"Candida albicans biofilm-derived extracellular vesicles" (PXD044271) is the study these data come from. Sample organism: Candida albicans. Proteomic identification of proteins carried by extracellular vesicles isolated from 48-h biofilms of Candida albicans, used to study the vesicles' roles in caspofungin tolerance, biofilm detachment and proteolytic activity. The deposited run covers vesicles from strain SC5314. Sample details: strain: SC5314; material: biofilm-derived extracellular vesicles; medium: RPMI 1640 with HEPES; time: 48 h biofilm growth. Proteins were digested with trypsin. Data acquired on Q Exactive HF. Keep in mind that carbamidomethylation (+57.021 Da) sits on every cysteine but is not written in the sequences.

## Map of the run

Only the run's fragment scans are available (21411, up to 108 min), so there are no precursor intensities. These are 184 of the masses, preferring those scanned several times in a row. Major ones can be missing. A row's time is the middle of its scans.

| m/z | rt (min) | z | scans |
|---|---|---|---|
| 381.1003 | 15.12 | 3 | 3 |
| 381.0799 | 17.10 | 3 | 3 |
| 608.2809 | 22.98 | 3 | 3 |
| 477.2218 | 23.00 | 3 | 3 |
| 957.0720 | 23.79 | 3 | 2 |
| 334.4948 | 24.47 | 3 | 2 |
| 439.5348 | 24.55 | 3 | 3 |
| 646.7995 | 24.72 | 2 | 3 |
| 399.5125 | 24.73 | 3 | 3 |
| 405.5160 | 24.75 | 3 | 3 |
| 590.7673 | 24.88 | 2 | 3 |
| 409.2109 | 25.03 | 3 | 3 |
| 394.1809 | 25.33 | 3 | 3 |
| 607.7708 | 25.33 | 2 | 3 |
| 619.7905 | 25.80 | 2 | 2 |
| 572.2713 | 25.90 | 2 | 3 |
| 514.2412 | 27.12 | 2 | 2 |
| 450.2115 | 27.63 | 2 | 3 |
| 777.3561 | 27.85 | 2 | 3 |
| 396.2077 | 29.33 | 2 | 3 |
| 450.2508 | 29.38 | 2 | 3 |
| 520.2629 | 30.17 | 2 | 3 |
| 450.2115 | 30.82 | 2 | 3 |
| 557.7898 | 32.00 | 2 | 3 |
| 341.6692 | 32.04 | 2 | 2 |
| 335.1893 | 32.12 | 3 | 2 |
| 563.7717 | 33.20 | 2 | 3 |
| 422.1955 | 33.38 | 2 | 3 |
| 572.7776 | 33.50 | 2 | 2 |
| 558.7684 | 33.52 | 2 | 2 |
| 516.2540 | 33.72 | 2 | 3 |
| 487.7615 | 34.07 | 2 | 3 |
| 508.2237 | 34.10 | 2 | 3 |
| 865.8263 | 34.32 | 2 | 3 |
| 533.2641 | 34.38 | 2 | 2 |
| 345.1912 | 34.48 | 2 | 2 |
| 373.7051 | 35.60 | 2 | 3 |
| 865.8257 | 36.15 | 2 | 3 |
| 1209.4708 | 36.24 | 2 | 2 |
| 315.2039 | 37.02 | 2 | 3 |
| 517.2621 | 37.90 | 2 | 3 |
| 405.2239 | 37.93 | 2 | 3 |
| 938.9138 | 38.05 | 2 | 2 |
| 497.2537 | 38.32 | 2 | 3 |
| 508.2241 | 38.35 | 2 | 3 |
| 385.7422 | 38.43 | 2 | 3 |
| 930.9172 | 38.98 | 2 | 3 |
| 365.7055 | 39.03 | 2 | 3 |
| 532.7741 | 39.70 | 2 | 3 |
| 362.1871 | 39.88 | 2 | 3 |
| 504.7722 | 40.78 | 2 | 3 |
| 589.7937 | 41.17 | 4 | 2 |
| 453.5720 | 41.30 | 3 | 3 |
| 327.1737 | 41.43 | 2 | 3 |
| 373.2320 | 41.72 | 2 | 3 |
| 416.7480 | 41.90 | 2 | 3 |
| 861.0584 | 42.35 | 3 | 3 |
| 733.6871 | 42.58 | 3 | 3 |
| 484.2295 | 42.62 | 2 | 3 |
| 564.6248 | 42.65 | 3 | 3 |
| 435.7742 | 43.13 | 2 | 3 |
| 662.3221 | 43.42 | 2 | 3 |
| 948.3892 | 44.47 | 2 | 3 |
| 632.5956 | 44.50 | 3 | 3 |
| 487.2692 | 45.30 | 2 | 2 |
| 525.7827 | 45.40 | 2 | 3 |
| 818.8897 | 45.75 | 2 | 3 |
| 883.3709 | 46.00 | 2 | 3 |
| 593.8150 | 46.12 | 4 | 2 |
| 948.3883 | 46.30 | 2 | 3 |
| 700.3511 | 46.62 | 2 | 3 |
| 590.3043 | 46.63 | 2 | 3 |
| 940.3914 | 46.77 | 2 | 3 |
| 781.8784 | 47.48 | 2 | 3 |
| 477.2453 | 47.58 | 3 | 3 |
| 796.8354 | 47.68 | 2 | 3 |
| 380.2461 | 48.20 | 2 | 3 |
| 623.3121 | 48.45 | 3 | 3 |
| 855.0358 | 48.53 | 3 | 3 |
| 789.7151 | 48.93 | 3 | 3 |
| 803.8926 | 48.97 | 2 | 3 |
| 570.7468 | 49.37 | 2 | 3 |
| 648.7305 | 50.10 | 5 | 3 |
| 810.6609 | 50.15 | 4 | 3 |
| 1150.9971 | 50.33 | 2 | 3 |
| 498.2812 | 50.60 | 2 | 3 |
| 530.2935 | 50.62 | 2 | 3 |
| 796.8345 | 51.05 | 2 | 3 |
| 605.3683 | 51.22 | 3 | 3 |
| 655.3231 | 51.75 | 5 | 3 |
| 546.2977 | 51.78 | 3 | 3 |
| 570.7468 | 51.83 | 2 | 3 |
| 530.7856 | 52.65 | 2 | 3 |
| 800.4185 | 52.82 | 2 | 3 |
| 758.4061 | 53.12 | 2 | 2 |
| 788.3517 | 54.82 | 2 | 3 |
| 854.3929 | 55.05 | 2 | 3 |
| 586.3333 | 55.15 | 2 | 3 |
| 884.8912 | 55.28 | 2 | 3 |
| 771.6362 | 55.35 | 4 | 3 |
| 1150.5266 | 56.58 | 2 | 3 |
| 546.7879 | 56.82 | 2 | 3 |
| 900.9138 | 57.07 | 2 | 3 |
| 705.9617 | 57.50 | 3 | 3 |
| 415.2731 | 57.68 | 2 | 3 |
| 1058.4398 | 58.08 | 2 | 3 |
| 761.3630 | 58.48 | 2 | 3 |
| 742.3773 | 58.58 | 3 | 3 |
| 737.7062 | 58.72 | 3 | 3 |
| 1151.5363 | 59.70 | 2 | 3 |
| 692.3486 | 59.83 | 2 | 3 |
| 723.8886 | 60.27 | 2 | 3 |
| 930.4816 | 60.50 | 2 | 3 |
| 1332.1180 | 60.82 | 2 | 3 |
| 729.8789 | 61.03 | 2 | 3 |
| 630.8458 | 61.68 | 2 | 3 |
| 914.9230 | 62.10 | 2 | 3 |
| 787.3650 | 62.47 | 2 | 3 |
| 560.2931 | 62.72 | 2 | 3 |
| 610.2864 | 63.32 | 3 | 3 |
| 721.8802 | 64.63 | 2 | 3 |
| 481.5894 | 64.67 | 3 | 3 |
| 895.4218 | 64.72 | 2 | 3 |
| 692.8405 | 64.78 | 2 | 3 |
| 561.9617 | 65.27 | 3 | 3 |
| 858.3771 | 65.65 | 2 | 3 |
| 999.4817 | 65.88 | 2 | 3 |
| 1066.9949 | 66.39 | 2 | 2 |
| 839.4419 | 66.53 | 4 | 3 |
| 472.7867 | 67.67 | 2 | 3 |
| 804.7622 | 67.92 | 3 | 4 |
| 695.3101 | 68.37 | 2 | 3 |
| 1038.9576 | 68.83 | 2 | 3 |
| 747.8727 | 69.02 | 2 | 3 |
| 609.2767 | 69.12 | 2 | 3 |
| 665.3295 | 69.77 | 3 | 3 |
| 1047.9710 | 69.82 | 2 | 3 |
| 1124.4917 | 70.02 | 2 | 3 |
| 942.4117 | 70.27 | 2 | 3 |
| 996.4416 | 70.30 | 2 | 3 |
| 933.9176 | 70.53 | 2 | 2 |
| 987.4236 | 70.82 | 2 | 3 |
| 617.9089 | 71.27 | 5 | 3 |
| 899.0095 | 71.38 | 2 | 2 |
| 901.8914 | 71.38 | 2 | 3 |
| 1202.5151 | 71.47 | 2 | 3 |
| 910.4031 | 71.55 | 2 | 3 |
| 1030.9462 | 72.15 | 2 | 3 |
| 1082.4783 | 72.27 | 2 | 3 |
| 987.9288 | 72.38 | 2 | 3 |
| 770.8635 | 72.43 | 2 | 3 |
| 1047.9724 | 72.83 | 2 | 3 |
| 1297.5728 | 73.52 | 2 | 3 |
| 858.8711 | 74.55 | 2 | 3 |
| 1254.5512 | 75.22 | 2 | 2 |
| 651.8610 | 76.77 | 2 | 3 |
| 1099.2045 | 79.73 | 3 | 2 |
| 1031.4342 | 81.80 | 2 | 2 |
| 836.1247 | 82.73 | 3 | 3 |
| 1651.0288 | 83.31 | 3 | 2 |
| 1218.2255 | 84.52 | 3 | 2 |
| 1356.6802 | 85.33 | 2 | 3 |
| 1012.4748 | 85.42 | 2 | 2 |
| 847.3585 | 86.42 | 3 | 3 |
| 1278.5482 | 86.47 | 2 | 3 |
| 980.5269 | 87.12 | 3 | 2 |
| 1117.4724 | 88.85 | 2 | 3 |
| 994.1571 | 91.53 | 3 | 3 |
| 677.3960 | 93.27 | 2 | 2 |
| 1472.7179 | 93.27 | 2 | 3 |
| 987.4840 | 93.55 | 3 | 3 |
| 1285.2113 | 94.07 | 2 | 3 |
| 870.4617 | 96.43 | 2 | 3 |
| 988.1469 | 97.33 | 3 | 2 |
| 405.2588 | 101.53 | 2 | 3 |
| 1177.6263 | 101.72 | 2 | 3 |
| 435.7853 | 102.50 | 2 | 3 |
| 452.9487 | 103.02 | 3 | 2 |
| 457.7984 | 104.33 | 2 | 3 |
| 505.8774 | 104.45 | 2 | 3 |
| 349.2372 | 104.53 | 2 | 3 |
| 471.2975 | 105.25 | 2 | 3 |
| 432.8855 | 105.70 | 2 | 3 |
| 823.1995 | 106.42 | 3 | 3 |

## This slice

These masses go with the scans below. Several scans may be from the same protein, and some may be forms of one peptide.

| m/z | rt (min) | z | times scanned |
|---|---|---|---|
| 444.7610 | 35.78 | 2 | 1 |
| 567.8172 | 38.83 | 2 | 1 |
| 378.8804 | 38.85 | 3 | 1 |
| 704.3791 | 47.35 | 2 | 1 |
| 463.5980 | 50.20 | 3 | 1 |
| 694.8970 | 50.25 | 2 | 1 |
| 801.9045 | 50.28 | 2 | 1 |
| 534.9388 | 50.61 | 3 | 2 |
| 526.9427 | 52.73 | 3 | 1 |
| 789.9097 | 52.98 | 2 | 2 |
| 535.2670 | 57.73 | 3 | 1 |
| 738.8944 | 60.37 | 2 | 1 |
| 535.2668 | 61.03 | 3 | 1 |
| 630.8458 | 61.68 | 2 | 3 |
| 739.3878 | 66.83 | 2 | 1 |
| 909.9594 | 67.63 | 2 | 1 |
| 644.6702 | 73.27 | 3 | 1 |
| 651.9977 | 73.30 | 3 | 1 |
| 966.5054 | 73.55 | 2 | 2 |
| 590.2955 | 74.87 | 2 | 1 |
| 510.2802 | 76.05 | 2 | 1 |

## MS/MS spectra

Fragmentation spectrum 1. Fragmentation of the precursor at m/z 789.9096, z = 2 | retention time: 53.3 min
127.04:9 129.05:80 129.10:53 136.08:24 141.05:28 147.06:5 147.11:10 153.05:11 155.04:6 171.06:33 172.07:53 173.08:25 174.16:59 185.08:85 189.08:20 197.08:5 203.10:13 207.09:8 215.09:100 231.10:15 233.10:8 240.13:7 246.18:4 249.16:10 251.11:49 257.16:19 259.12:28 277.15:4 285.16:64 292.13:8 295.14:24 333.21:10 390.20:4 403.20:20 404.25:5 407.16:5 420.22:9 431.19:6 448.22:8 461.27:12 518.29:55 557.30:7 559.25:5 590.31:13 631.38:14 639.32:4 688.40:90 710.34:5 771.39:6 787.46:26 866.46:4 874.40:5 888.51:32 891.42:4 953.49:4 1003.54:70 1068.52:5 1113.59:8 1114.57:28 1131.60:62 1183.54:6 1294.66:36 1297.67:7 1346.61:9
Candidate sequences:
  GNLYQDTVGIGGASVK (prob. 99%)
Source protein: Secreted aspartic protease 6 (SAP6, P43095)
Fragment annotation:
mz,ion
129.10,y1-H2O
136.08,imm(Y)
147.11,y1
155.04,b2-NH3
172.07,b2
246.18,y2
249.16,int. LY-CO
257.16,a3
277.15,int. LY
285.16,b3
292.13,int. YQ
333.21,y3
404.25,y4
407.16,int. YQD
420.22,a4
431.19,b4-NH3
448.22,b4
461.27,y5
518.29,y6
557.30,y12-H2O++
559.25,b5-NH3
631.38,y7
639.32,y13-NH3++
688.40,y8
787.46,y9
874.40,b8-NH3
888.51,y10
891.42,b8
1003.54,y11
1113.59,y12-H2O
1114.57,y12-NH3
1131.60,y12
1294.66,y13

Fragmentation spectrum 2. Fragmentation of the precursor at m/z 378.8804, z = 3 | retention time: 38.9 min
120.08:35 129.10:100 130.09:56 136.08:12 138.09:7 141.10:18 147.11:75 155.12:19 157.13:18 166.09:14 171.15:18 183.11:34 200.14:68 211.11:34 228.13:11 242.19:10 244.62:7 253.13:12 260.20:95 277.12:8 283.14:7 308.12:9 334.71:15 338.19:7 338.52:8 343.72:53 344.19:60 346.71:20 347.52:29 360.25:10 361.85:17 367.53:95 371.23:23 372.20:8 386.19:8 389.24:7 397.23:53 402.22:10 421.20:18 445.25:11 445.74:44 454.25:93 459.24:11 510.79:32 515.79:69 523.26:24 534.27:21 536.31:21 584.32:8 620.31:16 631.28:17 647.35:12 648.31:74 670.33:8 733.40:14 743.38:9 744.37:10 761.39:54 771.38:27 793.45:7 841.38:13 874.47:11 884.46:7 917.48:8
Candidate sequences:
  NLNTRFEIK (prob. 99%)
Source protein: Secreted aspartic protease 6 (SAP6, P43095)
Fragment annotation:
mz,ion
120.08,imm(F)
129.10,y1-H2O
130.09,y1-NH3
147.11,y1
200.14,a2
211.11,b2-NH3
228.13,b2
242.19,y2-H2O
260.20,y2
346.71,y5++
371.23,y3-H2O
372.20,int. NTR
389.24,y3
397.23,y6++
445.25,y7-H2O++
445.74,y7-NH3++
454.25,y7++
510.79,y8++
534.27,int. TRFE
536.31,y4
793.45,y6

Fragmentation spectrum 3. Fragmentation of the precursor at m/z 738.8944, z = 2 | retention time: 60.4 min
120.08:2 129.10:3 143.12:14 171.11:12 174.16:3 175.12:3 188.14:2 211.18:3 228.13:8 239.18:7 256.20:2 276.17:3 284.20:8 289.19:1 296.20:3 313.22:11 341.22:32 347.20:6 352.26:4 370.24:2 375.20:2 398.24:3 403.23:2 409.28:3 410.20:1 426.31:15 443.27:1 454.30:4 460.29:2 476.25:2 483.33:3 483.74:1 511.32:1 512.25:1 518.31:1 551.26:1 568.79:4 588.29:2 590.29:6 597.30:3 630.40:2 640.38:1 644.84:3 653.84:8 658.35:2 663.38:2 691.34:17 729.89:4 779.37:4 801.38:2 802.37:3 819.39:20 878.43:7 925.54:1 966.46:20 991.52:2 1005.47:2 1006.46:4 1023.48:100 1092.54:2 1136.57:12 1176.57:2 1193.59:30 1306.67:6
Candidate sequences:
  GILGIGFQTNEATR (prob. 99%)
Source protein: Secreted aspartic protease 6 (SAP6, P43095)
Fragment annotation:
mz,ion
120.08,imm(F)
143.12,a2
171.11,b2
175.12,y1
228.13,int. GIG
256.20,a3
276.17,y2
284.20,b3
313.22,a4
341.22,b4
347.20,y3
375.20,int. GIGF
410.20,y7++
426.31,a5
454.30,b5
476.25,y4
483.33,a6
483.74,y8++
511.32,b6
512.25,y9++
568.79,y10++
588.29,y11-H2O++
590.29,y5
597.30,y11++
640.38,b7-H2O
644.84,y12-H2O++
653.84,y12++
691.34,y6
729.89,parent-H2O++
801.38,y7-H2O
802.37,y7-NH3
819.39,y7
966.46,y8
1005.47,y9-H2O
1006.46,y9-NH3
1023.48,y9
1136.57,y10
1176.57,y11-NH3
1193.59,y11
1306.67,y12

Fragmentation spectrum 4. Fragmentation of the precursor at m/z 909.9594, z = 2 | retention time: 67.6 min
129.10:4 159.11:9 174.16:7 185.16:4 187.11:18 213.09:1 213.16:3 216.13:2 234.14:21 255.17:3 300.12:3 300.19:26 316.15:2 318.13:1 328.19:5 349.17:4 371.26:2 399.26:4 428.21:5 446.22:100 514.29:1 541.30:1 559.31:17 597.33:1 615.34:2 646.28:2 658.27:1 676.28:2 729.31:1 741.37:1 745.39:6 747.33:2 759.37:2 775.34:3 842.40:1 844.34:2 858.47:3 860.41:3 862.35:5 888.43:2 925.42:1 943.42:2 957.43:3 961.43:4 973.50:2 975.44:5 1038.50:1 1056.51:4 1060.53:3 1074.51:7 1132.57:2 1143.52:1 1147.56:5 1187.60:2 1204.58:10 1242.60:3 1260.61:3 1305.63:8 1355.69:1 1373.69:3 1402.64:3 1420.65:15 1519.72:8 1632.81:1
Candidate sequences:
  SVIVDTGSSDLWIPDSK (prob. 99%)
Source protein: Secreted aspartic protease 6 (SAP6, P43095)
Fragment annotation:
mz,ion
129.10,y1-H2O
159.11,a2
185.16,int. VI-CO
187.11,b2
213.09,int. PD
213.16,int. VI
216.13,y2-H2O
234.14,y2
300.12,int. PDS
300.19,b3
316.15,int. VDT
328.19,int. IVD
349.17,y3
371.26,a4
399.26,b4
428.21,y4-H2O
446.22,y4
514.29,b5
541.30,y5-H2O
559.31,y5
597.33,b6-H2O
615.34,b6
745.39,y6
858.47,y7
973.50,y8
1060.53,y9
1147.56,y10
1204.58,y11
1242.60,b12-H2O
1260.61,b12
1305.63,y12
1355.69,b13-H2O
1373.69,b13
1402.64,y13-H2O
1420.65,y13
1519.72,y14
1632.81,y15

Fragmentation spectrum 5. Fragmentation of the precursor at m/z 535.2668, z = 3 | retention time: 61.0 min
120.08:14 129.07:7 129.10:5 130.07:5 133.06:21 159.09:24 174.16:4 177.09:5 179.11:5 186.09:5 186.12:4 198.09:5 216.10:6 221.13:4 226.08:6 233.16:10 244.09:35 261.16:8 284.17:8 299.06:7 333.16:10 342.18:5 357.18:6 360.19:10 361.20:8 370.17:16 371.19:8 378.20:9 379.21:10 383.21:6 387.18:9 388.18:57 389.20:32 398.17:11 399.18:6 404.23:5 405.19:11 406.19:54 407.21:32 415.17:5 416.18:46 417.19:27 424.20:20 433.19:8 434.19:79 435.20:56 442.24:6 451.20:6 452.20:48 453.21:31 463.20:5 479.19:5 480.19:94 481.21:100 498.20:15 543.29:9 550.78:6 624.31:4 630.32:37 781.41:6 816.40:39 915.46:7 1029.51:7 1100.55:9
Candidate sequences:
  N[+0.9840]QLFANVWSTSAHK (prob. 80%)
  NQ[+0.9840]LFANVWSTSAHK (prob. 15%)
Source protein: Secreted aspartic protease 6 (SAP6, P43095)
Fragment annotation for the first candidate:
mz,ion
120.08,imm(F)
129.10,y1-H2O
159.09,imm(W)
216.10,a2
226.08,b2-H2O
244.09,b2
284.17,y2
357.18,b3
442.24,y4
543.29,y5
550.78,y10++
624.31,y11++
630.32,y6
816.40,y7
915.46,y8
1029.51,y9
1100.55,y10

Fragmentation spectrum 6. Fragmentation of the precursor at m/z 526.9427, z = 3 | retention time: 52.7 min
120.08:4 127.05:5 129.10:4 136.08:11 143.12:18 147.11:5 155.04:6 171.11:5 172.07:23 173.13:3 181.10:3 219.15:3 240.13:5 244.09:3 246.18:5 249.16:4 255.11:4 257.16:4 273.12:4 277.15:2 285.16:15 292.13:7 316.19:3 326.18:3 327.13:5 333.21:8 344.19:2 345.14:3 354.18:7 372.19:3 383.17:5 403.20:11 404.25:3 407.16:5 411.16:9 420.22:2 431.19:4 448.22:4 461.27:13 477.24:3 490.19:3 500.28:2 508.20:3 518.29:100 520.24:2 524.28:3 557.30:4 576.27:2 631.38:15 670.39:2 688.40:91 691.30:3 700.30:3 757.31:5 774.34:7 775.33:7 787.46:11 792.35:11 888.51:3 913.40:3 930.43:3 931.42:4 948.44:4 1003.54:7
The same neutral mass as scan 1, in a different charge state. Shared peaks include scan 1's y4, y5, y6, y7, y8, y9, y10 and y11.
Candidate sequences:
  GNLYQDTVGIGGASVK (prob. 99%)
Source protein: Secreted aspartic protease 6 (SAP6, P43095)
Fragment annotation:
mz,ion
129.10,y1-H2O
136.08,imm(Y)
143.12,int. GI-CO
147.11,y1
155.04,b2-NH3
171.11,int. GI
172.07,b2
244.09,int. QD
246.18,y2
249.16,int. LY-CO
257.16,a3
273.12,int. GGAS
277.15,int. LY
285.16,b3
292.13,int. YQ
316.19,y7++
327.13,int. QDT-H2O
333.21,y3
345.14,int. QDT
404.25,y4
407.16,int. YQD
420.22,a4
431.19,b4-NH3
448.22,b4
461.27,y5
500.28,y6-H2O
508.20,int. YQDT
518.29,y6
520.24,int. LYQD
557.30,y12-H2O++
576.27,b5
631.38,y7
670.39,y8-H2O
688.40,y8
691.30,b6
774.34,b7-H2O
775.33,b7-NH3
787.46,y9
792.35,b7
888.51,y10
930.43,b9-H2O
931.42,b9-NH3
948.44,b9
1003.54,y11

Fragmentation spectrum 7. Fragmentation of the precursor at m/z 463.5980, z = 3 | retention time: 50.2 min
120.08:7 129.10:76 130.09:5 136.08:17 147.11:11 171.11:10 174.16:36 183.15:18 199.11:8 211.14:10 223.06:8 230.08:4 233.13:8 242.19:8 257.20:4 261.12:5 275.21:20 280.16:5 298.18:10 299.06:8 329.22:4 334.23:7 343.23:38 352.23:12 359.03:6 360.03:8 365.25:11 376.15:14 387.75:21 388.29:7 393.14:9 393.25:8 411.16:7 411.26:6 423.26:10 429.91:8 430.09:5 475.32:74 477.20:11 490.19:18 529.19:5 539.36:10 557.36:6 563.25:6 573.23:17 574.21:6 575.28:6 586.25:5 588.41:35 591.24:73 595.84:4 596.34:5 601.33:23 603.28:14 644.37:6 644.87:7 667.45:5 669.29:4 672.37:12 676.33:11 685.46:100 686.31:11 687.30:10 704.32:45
Candidate sequences:
  TPYDNLPISLKK (prob. 99%)
Source protein: Secreted aspartic protease 6 (SAP6, P43095)
Fragment annotation:
mz,ion
129.10,y1-H2O
130.09,y1-NH3
136.08,imm(Y)
147.11,y1
171.11,a2
183.15,int. LP-CO
199.11,b2
211.14,int. LP
230.08,int. DN
233.13,int. PY-CO
242.19,int. LK
257.20,y2-H2O
261.12,int. PY
275.21,y2
280.16,int. PIS-H2O
298.18,int. PIS
329.22,int. SLK
334.23,y6-H2O++
343.23,y6++
376.15,int. PYD
388.29,y3
393.14,int. YDN
411.26,int. LPIS
429.91,y11+++
475.32,y4
477.20,b4
490.19,int. PYDN
539.36,int. PISLK
563.25,a5
573.23,b5-H2O
574.21,b5-NH3
588.41,y5
591.24,b5
595.84,y10++
596.34,y10++ iso1
603.28,int. PYDNL
644.37,y11++
644.87,y11++ iso1
667.45,y6-H2O
676.33,a6
685.46,y6
686.31,b6-H2O
687.30,b6-NH3
704.32,b6

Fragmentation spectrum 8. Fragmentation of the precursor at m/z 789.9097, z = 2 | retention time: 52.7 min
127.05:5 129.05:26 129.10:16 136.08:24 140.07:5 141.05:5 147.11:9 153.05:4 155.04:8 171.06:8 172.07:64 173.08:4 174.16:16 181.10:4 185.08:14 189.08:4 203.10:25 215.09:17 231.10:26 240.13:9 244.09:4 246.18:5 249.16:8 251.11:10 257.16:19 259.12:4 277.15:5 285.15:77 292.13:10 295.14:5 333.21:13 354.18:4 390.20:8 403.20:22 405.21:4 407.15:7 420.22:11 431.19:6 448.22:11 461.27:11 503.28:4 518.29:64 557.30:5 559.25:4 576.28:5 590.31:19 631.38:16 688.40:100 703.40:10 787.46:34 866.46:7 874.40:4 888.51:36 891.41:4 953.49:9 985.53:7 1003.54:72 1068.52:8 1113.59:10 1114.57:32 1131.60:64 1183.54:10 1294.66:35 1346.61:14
Same precursor as scan 1. Shared peaks include scan 1's y6, y7, y8, y9, y10, y11, y12 and y13.
Candidate sequences:
  GNLYQDTVGIGGASVK (prob. 99%)
Source protein: Secreted aspartic protease 6 (SAP6, P43095)
Fragment annotation:
mz,ion
129.10,y1-H2O
136.08,imm(Y)
147.11,y1
155.04,b2-NH3
172.07,b2
244.09,int. QD
246.18,y2
249.16,int. LY-CO
257.16,a3
277.15,int. LY
285.15,b3
292.13,int. YQ
333.21,y3
405.21,int. LYQ
407.15,int. YQD
420.22,a4
431.19,b4-NH3
448.22,b4
461.27,y5
518.29,y6
557.30,y12-H2O++
559.25,b5-NH3
576.28,b5
631.38,y7
688.40,y8
787.46,y9
874.40,b8-NH3
888.51,y10
891.41,b8
985.53,y11-H2O
1003.54,y11
1113.59,y12-H2O
1114.57,y12-NH3
1131.60,y12
1294.66,y13
Probably co-isolated: TEYDDSYISLNEK (2+, m/z 788.85): b2 231.10, y3 390.20, y4 503.28, y5 590.31, y6 703.40, y7 866.46, y8 953.49, y9 1068.52, y10 1183.54, y11 1346.61

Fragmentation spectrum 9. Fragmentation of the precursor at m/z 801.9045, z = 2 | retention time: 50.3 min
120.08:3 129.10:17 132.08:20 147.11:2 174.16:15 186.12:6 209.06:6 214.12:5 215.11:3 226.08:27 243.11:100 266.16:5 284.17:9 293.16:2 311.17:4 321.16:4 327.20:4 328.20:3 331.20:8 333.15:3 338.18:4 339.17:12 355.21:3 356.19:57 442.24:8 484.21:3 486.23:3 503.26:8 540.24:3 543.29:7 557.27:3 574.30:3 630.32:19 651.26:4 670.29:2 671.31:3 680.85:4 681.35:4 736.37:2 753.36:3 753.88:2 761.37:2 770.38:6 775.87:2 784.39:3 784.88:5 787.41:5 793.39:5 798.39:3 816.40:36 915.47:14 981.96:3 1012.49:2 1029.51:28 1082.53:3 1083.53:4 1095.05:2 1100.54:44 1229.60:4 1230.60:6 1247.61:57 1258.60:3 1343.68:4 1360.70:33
Candidate sequences:
  NQLFANVWSTSAHK (prob. 99%)
Source protein: Secreted aspartic protease 6 (SAP6, P43095)
Fragment annotation:
mz,ion
120.08,imm(F)
129.10,y1-H2O
147.11,y1
186.12,int. NV-CO
214.12,int. NV
215.11,a2
226.08,b2-NH3
243.11,b2
266.16,y2-H2O
284.17,y2
328.20,a3
333.15,int. FAN
338.18,b3-H2O
339.17,b3-NH3
355.21,y3
356.19,b3
442.24,y4
486.23,b4-NH3
503.26,b4
543.29,y5
557.27,b5-NH3
574.30,b5
630.32,y6
671.31,b6-NH3
680.85,y12++
681.35,y12++ iso1
736.37,y13-NH3++
770.38,b7-NH3
787.41,b7
793.39,parent-NH3++
798.39,y7-H2O
816.40,y7
915.47,y8
1029.51,y9
1082.53,y10-H2O
1083.53,y10-NH3
1100.54,y10
1229.60,y11-H2O
1247.61,y11
1343.68,y12-NH3
1360.70,y12

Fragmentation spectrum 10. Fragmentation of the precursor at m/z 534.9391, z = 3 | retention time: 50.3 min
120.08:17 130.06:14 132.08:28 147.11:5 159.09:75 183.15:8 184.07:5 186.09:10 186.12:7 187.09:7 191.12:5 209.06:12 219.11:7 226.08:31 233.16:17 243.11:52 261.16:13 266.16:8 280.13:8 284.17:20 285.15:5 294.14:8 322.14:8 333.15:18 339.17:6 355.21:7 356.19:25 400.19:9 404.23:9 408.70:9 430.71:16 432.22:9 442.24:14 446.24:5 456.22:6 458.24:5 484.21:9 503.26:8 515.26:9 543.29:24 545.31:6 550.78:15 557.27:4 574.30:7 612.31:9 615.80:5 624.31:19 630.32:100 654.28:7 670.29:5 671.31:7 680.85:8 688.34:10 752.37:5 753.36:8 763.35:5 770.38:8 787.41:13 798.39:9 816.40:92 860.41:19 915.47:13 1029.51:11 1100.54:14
The same neutral mass as scan 9, at another charge and at about the same time. Recurring here: scan 9's y4, y5, y6, y7, y8, y9, y10 and y12++.
Candidate sequences:
  NQLFANVWSTSAHK (prob. 99%)
Source protein: Secreted aspartic protease 6 (SAP6, P43095)
Fragment annotation:
mz,ion
120.08,imm(F)
147.11,y1
159.09,imm(W)
186.09,int. AN
191.12,int. FA-CO
219.11,int. FA
226.08,b2-NH3
233.16,int. LF-CO
243.11,b2
261.16,int. LF
266.16,y2-H2O
284.17,y2
285.15,int. ANV
333.15,int. FAN
339.17,b3-NH3
355.21,y3
356.19,b3
400.19,y7-NH3++
408.70,y7++
432.22,int. FANV
442.24,y4
446.24,int. LFAN
458.24,y8++
503.26,b4
515.26,y9++
543.29,y5
550.78,y10++
557.27,b5-NH3
574.30,b5
612.31,y6-H2O
615.80,y11-NH3++
624.31,y11++
630.32,y6
671.31,b6-NH3
680.85,y12++
688.34,b6
770.38,b7-NH3
787.41,b7
798.39,y7-H2O
816.40,y7
915.47,y8
1029.51,y9
1100.54,y10

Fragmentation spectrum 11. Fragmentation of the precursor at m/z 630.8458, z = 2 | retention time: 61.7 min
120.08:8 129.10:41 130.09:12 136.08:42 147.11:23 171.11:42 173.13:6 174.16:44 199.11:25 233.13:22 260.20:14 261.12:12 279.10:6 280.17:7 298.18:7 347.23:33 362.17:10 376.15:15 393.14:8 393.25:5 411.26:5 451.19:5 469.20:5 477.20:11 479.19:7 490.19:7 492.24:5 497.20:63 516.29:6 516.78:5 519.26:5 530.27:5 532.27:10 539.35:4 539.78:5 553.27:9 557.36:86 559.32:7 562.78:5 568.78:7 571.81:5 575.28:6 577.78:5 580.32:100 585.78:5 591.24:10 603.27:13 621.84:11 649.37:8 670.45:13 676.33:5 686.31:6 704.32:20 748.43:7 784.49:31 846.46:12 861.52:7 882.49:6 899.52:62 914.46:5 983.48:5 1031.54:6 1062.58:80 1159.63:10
Relative to scan 7, the neutral mass is about 128.10 Da lighter. The peaks in common include scan 7's b2, b4, b5, b6 and y1. Moved by the same mass, divided by the ion's charge: that scan's y3 to 260.20 (y2 here), y4 to 347.23 (y3 here), y6 to 557.36 (y5 here), y11++ to 580.32 (y10++ here).
Candidate sequences:
  TPYDNLPISLK (prob. 99%)
Source protein: Secreted aspartic protease 6 (SAP6, P43095)
Fragment annotation:
mz,ion
129.10,y1-H2O
130.09,y1-NH3
136.08,imm(Y)
147.11,y1
171.11,a2
199.11,b2
233.13,int. PY-CO
260.20,y2
261.12,int. PY
279.10,int. YD
280.17,int. PIS-H2O
298.18,int. PIS
347.23,y3
362.17,b3
376.15,int. PYD
393.14,int. YDN
411.26,int. LPIS
477.20,b4
490.19,int. PYDN
539.35,y5-H2O
557.36,y5
571.81,y10-NH3++
580.32,y10++
591.24,b5
603.27,int. PYDNL
621.84,parent-H2O++
670.45,y6
676.33,a6
686.31,b6-H2O
704.32,b6
784.49,y7
882.49,y8-NH3
899.52,y8
914.46,b8
983.48,b9-H2O
1062.58,y9
1159.63,y10

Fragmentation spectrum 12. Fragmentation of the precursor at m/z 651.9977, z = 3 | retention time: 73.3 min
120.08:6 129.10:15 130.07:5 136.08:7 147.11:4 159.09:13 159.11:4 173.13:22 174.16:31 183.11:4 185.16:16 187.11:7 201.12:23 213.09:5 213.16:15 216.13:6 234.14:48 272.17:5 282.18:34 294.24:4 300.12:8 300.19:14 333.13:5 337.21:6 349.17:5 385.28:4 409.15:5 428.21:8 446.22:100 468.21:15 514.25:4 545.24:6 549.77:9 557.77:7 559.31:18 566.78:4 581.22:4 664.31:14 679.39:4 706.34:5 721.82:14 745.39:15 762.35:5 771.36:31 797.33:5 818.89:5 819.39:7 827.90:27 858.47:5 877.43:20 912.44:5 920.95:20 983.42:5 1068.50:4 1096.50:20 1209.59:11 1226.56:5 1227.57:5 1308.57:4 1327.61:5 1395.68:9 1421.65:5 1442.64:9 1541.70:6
Compared with scan 4, the neutral mass is about 135.07 Da heavier. Recurring here: scan 4's y2, y3, y4, y5, y6 and y7. Shifted by that mass: scan 4's b12 to 1395.68 (b13 here).
Candidate sequences:
  LSVIVDTGSSDLWIPDSK with a sodium ion in place of a proton (+21.982 Da); the site is not settled (prob. 90%)
Source protein: Secreted aspartic protease 6 (SAP6, P43095)
Fragment annotation:
mz,ion
129.10,y1-H2O
147.11,y1
159.09,imm(W)
159.11,int. SV-CO
173.13,a2
183.11,b2-H2O
185.16,int. VI-CO
187.11,int. SV
201.12,b2
213.09,int. PD
213.16,int. VI
216.13,y2-H2O
234.14,y2
282.18,b3-H2O
300.12,int. PDS
300.19,b3
349.17,y3
428.21,y4-H2O
446.22,y4
559.31,y5
664.31,y12++
721.82,y13++
745.39,y6
762.35,y14-H2O++
771.36,y14++
818.89,y15-H2O++
819.39,y15-H2O++ iso1
827.90,y15++
858.47,y7
877.43,y16++
912.44,y17-NH3++
920.95,y17++
1096.50,b11
1209.59,b12
1226.56,y11
1227.57,y11 iso1
1327.61,y12
1395.68,b13
1442.64,y13
1541.70,y14

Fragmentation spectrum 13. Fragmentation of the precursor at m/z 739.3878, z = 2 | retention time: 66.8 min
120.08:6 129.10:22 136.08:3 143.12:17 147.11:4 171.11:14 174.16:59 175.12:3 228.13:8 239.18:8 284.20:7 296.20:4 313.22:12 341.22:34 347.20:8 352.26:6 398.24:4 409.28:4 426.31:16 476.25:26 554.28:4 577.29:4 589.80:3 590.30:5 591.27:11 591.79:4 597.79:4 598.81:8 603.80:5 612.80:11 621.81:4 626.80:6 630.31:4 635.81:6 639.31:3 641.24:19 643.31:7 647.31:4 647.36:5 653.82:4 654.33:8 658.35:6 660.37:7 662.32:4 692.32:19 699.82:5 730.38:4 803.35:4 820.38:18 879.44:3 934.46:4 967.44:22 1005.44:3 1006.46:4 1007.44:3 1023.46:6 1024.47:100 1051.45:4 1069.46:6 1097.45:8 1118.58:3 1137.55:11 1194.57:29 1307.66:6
Compared with scan 3, this peptide measures about 0.99 Da heavier. The peaks in common include that scan's b2, b3, b4, y1, y3 and y4. Shifted by that mass: that scan's y5 to 591.27, y6 to 692.32, y7 to 820.38, y8 to 967.44, y9 to 1024.47.
Candidate sequences:
  GILGIGFQTN[+0.9840]EATR (prob. 99%)
Source protein: Secreted aspartic protease 6 (SAP6, P43095)
Fragment annotation:
mz,ion
120.08,imm(F)
143.12,a2
171.11,b2
175.12,y1
228.13,int. GIG
284.20,b3
313.22,a4
341.22,b4
347.20,y3
476.25,y4
591.27,y5
597.79,y11++
654.33,y12++
692.32,y6
730.38,parent-H2O++
803.35,y7-NH3
820.38,y7
967.44,y8
1006.46,y9-H2O
1007.44,y9-NH3
1024.47,y9
1137.55,y10
1194.57,y11
1307.66,y12

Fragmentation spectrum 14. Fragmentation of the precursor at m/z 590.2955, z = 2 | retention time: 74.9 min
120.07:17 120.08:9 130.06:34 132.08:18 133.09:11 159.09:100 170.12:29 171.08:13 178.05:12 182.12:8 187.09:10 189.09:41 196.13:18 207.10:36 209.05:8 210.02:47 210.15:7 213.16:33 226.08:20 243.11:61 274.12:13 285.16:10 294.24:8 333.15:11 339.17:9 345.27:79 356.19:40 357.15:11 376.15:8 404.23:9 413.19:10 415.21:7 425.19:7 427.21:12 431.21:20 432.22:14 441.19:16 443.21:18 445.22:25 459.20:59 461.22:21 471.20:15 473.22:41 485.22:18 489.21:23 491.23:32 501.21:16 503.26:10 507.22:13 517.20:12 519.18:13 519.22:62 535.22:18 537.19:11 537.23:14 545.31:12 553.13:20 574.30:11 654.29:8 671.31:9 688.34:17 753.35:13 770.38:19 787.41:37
Against scan 9, this peptide measures about 423.22 Da lighter. Shared peaks include that scan's b2, b3, b4, b5 and b7. Shifted by that mass: scan 9's y5 to 120.07 (y1 here), y6 to 207.10 (y2 here).
Candidate sequences:
  NQLFANVWST (prob. 99%)
Source protein: Secreted aspartic protease 6 (SAP6, P43095)
Fragment annotation:
mz,ion
120.07,y1
120.08,imm(F)
159.09,imm(W)
189.09,y2-H2O
207.10,y2
226.08,b2-NH3
243.11,b2
285.16,int. ANV
333.15,int. FAN
339.17,b3-NH3
356.19,b3
432.22,int. FANV
503.26,b4
574.30,b5
671.31,b6-NH3
688.34,b6
770.38,b7-NH3
787.41,b7

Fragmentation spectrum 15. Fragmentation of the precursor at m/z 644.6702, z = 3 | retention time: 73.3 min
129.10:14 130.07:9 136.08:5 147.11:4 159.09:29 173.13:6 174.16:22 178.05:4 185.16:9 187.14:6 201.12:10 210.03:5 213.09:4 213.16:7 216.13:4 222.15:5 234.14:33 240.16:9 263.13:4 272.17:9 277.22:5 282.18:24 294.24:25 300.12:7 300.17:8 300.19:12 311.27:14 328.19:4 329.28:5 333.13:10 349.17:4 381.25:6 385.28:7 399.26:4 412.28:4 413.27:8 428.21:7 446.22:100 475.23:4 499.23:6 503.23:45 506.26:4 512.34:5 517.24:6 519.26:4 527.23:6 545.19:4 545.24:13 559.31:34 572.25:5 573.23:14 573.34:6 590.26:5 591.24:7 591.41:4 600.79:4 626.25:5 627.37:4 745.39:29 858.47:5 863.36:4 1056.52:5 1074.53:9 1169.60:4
Against scan 12, the neutral mass is about 21.98 Da lighter. The peaks in common include scan 12's b3, y1, y2, y3, y4, y5, y6 and y7. Moved by the same mass: scan 12's b11 to 1074.53.
Candidate sequences:
  LSVIVDTGSSDLWIPDSK (prob. 99%)
Source protein: Secreted aspartic protease 6 (SAP6, P43095)
Fragment annotation:
mz,ion
129.10,y1-H2O
147.11,y1
159.09,imm(W)
173.13,a2
185.16,int. VI-CO
201.12,b2
213.09,int. PD
213.16,int. VI
216.13,y2-H2O
234.14,y2
272.17,int. LW-CO
282.18,b3-H2O
300.12,int. PDS
300.17,int. LW
300.19,b3
328.19,int. IVD
349.17,y3
385.28,a4
399.26,int. SVIV
413.27,b4
428.21,y4-H2O
446.22,y4
512.34,b5
559.31,y5
627.37,b6
745.39,y6
858.47,y7
1056.52,b11-H2O
1074.53,b11
1169.60,b12-H2O

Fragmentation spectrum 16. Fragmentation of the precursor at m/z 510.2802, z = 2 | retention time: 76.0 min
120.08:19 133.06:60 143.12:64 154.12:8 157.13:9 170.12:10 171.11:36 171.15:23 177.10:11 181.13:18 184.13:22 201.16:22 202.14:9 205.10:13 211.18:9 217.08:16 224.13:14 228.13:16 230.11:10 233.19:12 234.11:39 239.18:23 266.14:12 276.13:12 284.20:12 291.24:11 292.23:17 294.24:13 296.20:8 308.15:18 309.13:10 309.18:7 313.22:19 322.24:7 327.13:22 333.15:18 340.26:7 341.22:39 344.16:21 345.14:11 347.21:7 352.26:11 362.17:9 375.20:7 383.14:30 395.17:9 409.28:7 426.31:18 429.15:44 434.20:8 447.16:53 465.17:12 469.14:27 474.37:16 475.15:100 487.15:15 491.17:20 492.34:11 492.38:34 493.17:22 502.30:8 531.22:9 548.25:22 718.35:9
Against scan 3, this peptide measures about 457.23 Da lighter. Recurring here: that scan's b2, b3 and b4. Moved by the same mass: scan 3's y5 to 133.06 (y1 here), y6 to 234.11 (y2 here), y7 to 362.17 (y3 here).
Candidate sequences:
  GILGIGFQTN (prob. 99%)
Source protein: Secreted aspartic protease 6 (SAP6, P43095)
Fragment annotation:
mz,ion
120.08,imm(F)
133.06,y1
143.12,a2
171.11,b2
217.08,y2-NH3
228.13,int. GIG
234.11,y2
284.20,b3
313.22,a4
333.15,int. GFQ
341.22,b4
344.16,y3-H2O
345.14,y3-NH3
362.17,y3
375.20,int. GIGF
434.20,int. GFQT
548.25,y5-H2O
718.35,y7-H2O

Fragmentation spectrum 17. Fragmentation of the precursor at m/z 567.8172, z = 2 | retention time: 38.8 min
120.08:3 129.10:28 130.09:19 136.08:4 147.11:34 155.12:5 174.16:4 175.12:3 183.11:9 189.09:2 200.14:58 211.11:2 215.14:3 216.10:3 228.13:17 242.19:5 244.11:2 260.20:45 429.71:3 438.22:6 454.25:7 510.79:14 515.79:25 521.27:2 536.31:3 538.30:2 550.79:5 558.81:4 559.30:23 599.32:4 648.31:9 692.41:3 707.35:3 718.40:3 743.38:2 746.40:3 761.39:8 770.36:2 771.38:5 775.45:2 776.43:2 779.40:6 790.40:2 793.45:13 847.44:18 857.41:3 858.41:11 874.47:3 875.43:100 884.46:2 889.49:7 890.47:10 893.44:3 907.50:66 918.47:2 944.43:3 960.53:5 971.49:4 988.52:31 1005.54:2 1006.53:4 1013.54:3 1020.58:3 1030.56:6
The same neutral mass as scan 2, at another charge and at about the same time. Shared peaks include that scan's b2, y1, y2, y4, y6, y7++ and y8++.
Candidate sequences:
  NLNTRFEIK (prob. 99%)
Source protein: Secreted aspartic protease 6 (SAP6, P43095)
Fragment annotation:
mz,ion
120.08,imm(F)
129.10,y1-H2O
130.09,y1-NH3
147.11,y1
200.14,a2
211.11,b2-NH3
216.10,int. NT
228.13,b2
242.19,y2-H2O
260.20,y2
429.71,b7-NH3++
438.22,b7++
454.25,y7++
510.79,y8++
536.31,y4
558.81,parent-H2O++
559.30,parent-NH3++
599.32,b5
692.41,y5
718.40,a6
746.40,b6
775.45,y6-H2O
776.43,y6-NH3
793.45,y6
847.44,a7
858.41,b7-NH3
875.43,b7
889.49,y7-H2O
890.47,y7-NH3
907.50,y7
960.53,a8
971.49,b8-NH3
988.52,b8
1020.58,y8

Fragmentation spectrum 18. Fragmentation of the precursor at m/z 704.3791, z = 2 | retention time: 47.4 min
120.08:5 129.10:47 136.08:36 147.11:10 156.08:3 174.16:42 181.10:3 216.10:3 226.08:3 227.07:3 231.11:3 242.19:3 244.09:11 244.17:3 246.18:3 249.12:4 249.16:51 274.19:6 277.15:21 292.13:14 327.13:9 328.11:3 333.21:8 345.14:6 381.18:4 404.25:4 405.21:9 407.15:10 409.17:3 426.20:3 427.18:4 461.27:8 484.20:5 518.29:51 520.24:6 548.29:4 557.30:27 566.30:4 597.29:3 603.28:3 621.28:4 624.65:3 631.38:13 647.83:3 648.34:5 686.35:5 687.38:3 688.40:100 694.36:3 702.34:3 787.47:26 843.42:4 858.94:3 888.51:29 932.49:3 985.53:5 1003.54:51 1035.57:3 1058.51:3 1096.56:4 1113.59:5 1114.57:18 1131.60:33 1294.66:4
Relative to scan 1, this peptide measures about 171.06 Da lighter. The peaks in common include that scan's y6, y7, y8, y9, y10, y11, y12 and y13. Shifted by that mass: that scan's b4 to 277.15 (b2 here).
Candidate sequences:
  LYQDTVGIGGASVK (prob. 99%)
Source protein: Secreted aspartic protease 6 (SAP6, P43095)
Fragment annotation:
mz,ion
129.10,y1-H2O
136.08,imm(Y)
147.11,y1
216.10,int. GAS
244.09,int. QD
246.18,y2
249.16,a2
277.15,b2
292.13,int. YQ
327.13,int. QDT-H2O
333.21,y3
345.14,int. QDT
404.25,y4
405.21,b3
407.15,int. YQD
461.27,y5
518.29,y6
520.24,b4
557.30,y12-H2O++
566.30,y12++
603.28,b5-H2O
621.28,b5
631.38,y7
647.83,y13++
688.40,y8
702.34,b6-H2O
787.47,y9
888.51,y10
985.53,y11-H2O
1003.54,y11
1058.51,b11-NH3
1113.59,y12-H2O
1114.57,y12-NH3
1131.60,y12
1294.66,y13

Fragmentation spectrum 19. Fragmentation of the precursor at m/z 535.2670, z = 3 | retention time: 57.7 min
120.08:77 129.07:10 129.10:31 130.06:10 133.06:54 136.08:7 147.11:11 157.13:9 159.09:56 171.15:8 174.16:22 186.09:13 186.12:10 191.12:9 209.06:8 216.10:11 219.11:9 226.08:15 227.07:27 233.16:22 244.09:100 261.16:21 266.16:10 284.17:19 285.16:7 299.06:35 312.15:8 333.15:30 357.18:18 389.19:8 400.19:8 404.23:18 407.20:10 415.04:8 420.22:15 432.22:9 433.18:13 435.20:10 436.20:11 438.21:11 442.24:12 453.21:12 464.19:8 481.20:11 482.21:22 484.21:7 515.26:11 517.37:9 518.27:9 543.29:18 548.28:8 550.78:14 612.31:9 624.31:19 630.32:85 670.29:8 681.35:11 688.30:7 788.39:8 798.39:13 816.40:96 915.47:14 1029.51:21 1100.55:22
Against scan 10, the neutral mass is about 0.98 Da heavier. The peaks in common include that scan's y6, y7, y8, y9, y9++, y10, y10++ and y11++. Shifted by that mass: scan 10's b2 to 244.09, b3 to 357.18, b7 to 788.39.
Candidate sequences:
  N[+0.9840]QLFANVWSTSAHK (prob. 90%)
  NQ[+0.9840]LFANVWSTSAHK (prob. 5%)
Source protein: Secreted aspartic protease 6 (SAP6, P43095)
Fragment annotation for the first candidate:
mz,ion
120.08,imm(F)
129.10,y1-H2O
147.11,y1
159.09,imm(W)
186.09,int. AN
191.12,int. FA-CO
216.10,a2
219.11,int. FA
226.08,b2-H2O
227.07,b2-NH3
233.16,int. LF-CO
244.09,b2
261.16,int. LF
266.16,y2-H2O
284.17,y2
285.16,int. ANV
333.15,int. FAN
357.18,b3
400.19,y7-NH3++
432.22,int. FANV
442.24,y4
515.26,y9++
543.29,y5
550.78,y10++
612.31,y6-H2O
624.31,y11++
630.32,y6
788.39,b7
798.39,y7-H2O
816.40,y7
915.47,y8
1029.51,y9
1100.55,y10

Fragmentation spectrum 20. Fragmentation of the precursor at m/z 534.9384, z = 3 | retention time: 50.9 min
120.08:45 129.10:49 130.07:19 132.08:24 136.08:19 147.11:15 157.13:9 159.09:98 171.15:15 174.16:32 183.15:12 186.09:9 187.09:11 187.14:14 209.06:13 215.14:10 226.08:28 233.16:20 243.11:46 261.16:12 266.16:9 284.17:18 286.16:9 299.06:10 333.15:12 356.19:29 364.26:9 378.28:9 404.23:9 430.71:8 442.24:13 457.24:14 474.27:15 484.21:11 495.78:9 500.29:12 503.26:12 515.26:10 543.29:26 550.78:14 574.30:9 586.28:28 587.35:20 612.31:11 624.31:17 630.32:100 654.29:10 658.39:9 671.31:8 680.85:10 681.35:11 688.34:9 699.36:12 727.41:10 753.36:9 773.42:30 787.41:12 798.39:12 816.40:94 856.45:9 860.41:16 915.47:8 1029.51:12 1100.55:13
Same neutral mass as scan 9, at another charge. Shared peaks include that scan's y4, y5, y6, y7, y8, y9, y10 and y12++.
Candidate sequences:
  NQLFANVWSTSAHK (prob. 99%)
Source protein: Secreted aspartic protease 6 (SAP6, P43095)
Fragment annotation:
mz,ion
120.08,imm(F)
129.10,y1-H2O
147.11,y1
159.09,imm(W)
186.09,int. AN
226.08,b2-NH3
233.16,int. LF-CO
243.11,b2
261.16,int. LF
266.16,y2-H2O
284.17,y2
286.16,int. VW
333.15,int. FAN
356.19,b3
442.24,y4
503.26,b4
515.26,y9++
543.29,y5
550.78,y10++
574.30,b5
612.31,y6-H2O
624.31,y11++
630.32,y6
671.31,b6-NH3
680.85,y12++
681.35,y12++ iso1
688.34,b6
787.41,b7
798.39,y7-H2O
816.40,y7
915.47,y8
1029.51,y9
1100.55,y10

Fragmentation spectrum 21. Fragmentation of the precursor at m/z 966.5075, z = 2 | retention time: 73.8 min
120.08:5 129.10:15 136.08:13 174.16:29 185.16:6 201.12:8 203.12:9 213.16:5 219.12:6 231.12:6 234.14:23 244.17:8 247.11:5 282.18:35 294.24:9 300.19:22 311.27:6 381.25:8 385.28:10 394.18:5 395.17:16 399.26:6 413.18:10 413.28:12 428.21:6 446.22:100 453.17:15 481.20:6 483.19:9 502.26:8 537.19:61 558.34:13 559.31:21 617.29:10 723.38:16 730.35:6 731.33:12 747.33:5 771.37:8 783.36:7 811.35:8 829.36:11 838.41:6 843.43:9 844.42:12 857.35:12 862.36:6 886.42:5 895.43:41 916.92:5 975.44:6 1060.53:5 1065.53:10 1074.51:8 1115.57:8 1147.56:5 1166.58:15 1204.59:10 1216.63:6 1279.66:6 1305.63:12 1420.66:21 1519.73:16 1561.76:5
Same neutral mass as scan 15, at another charge. Recurring here: scan 15's b2, b3, b4, y2, y4 and y5.
Candidate sequences:
  LSVIVDTGSSDLWIPDSK (prob. 90%)
Source protein: Secreted aspartic protease 6 (SAP6, P43095)
Fragment annotation:
mz,ion
129.10,y1-H2O
201.12,b2
234.14,y2
282.18,b3-H2O
300.19,b3
385.28,a4
399.26,int. SVIV
413.28,b4
428.21,y4-H2O
446.22,y4
559.31,y5
1060.53,y9
1147.56,y10
1204.59,y11
1305.63,y12
1420.66,y13
1519.73,y14

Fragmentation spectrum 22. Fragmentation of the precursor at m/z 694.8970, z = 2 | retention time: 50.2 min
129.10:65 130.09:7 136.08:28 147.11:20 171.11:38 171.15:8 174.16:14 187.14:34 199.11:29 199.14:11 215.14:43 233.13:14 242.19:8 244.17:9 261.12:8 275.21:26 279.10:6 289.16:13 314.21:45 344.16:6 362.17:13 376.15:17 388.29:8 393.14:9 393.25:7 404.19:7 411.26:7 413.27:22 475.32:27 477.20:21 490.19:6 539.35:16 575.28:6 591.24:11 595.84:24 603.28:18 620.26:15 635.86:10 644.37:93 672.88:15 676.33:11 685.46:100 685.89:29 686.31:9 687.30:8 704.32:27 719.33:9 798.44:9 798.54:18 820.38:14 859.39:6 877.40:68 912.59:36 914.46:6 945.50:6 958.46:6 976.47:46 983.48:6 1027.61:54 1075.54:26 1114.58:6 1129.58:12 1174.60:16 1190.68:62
Same neutral mass as scan 7, at another charge and at about the same time. Recurring here: scan 7's b6, y1, y2, y3, y4, y6, y10++ and y11++.
Candidate sequences:
  TPYDNLPISLKK (prob. 90%)
Source protein: Secreted aspartic protease 6 (SAP6, P43095)
Fragment annotation:
mz,ion
129.10,y1-H2O
130.09,y1-NH3
136.08,imm(Y)
147.11,y1
171.11,a2
199.11,b2
233.13,int. PY-CO
242.19,int. LK
261.12,int. PY
275.21,y2
279.10,int. YD
344.16,b3-H2O
362.17,b3
376.15,int. PYD
388.29,y3
393.14,int. YDN
411.26,int. LPIS
475.32,y4
477.20,b4
490.19,int. PYDN
539.35,int. PISLK
591.24,b5
595.84,y10++
603.28,int. PYDNL
635.86,y11-NH3++
644.37,y11++
676.33,a6
685.46,y6
685.89,parent-H2O++
686.31,b6-H2O
687.30,b6-NH3
704.32,b6
798.54,y7
912.59,y8
914.46,b8
983.48,b9-H2O
1027.61,y9
1114.58,b10
1190.68,y10
Probably co-isolated: TIVVVGTVTDDNR (2+, m/z 694.87): b2 215.14, y2 289.16, b3 314.21, y3 404.19, b4 413.27, y5 620.26, y6 719.33, y7 820.38, y8 877.40, y9 976.47, y10 1075.54, y11 1174.60

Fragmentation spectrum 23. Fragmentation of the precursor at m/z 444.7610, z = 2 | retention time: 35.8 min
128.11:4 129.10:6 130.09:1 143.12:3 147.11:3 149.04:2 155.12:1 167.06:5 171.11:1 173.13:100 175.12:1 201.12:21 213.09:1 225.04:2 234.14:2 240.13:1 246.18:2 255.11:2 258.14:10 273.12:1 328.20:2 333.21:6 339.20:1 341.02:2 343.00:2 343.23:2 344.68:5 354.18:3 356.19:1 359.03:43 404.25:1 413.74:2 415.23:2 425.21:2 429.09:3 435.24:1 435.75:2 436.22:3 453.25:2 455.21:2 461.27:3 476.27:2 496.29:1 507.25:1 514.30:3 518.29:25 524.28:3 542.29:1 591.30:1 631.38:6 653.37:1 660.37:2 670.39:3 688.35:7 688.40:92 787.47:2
Relative to scan 18, this peptide measures about 519.24 Da lighter. Shared peaks include that scan's y2, y3, y4, y5, y6, y7, y8 and y9.
Candidate sequences:
  TVGIGGASVK (prob. 99%)
Source protein: Secreted aspartic protease 6 (SAP6, P43095)
Fragment annotation:
mz,ion
129.10,y1-H2O
130.09,y1-NH3
143.12,int. GI-CO
147.11,y1
171.11,int. GI
173.13,a2
201.12,b2
240.13,b3-H2O
246.18,y2
258.14,b3
273.12,int. GGAS
333.21,y3
404.25,y4
435.75,parent-H2O++
461.27,y5
518.29,y6
631.38,y7
670.39,y8-H2O
688.40,y8
787.47,y9

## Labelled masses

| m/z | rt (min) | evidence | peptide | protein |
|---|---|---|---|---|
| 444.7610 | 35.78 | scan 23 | TVGIGGASVK | SAP6 |
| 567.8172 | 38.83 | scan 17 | NLNTRFEIK | SAP6 |
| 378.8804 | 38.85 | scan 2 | NLNTRFEIK | SAP6 |
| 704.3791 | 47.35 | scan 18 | LYQDTVGIGGASVK | SAP6 |
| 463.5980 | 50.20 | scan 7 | TPYDNLPISLKK | SAP6 |
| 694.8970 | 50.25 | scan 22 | TPYDNLPISLKK | SAP6 |
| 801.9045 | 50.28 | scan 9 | NQLFANVWSTSAHK | SAP6 |
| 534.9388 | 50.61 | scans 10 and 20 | NQLFANVWSTSAHK | SAP6 |
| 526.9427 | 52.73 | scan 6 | GNLYQDTVGIGGASVK | SAP6 |
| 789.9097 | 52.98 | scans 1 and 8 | GNLYQDTVGIGGASVK | SAP6 |
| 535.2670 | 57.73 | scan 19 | N[+0.9840]QLFANVWSTSAHK (site uncertain) | SAP6 |
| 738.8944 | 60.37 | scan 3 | GILGIGFQTNEATR | SAP6 |
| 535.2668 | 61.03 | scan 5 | N[+0.9840]QLFANVWSTSAHK (site uncertain) | SAP6 |
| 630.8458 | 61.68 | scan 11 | TPYDNLPISLK | SAP6 |
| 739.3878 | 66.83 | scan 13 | GILGIGFQTN[+0.9840]EATR | SAP6 |
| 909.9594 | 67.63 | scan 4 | SVIVDTGSSDLWIPDSK | SAP6 |
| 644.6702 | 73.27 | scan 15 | LSVIVDTGSSDLWIPDSK | SAP6 |
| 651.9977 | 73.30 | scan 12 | LSVIVDTGSSDLWIPDSK plus a sodium ion in place of a proton (+21.982 Da), site not determined | SAP6 |
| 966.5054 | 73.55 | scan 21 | LSVIVDTGSSDLWIPDSK | SAP6 |
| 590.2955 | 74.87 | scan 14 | NQLFANVWST | SAP6 |
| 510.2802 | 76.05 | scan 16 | GILGIGFQTN | SAP6 |

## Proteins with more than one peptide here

- Scans 1, 2, 3, 4, 5, 6, 7, 8, 9, 10, 11, 12, 13, 14, 15, 16, 17, 18, 19, 20, 21, 22 and 23: 12 peptides of Secreted aspartic protease 6 (SAP6, P43095). These scans cover residues 103-120, 151-159 and 168-223 of its 418 residues.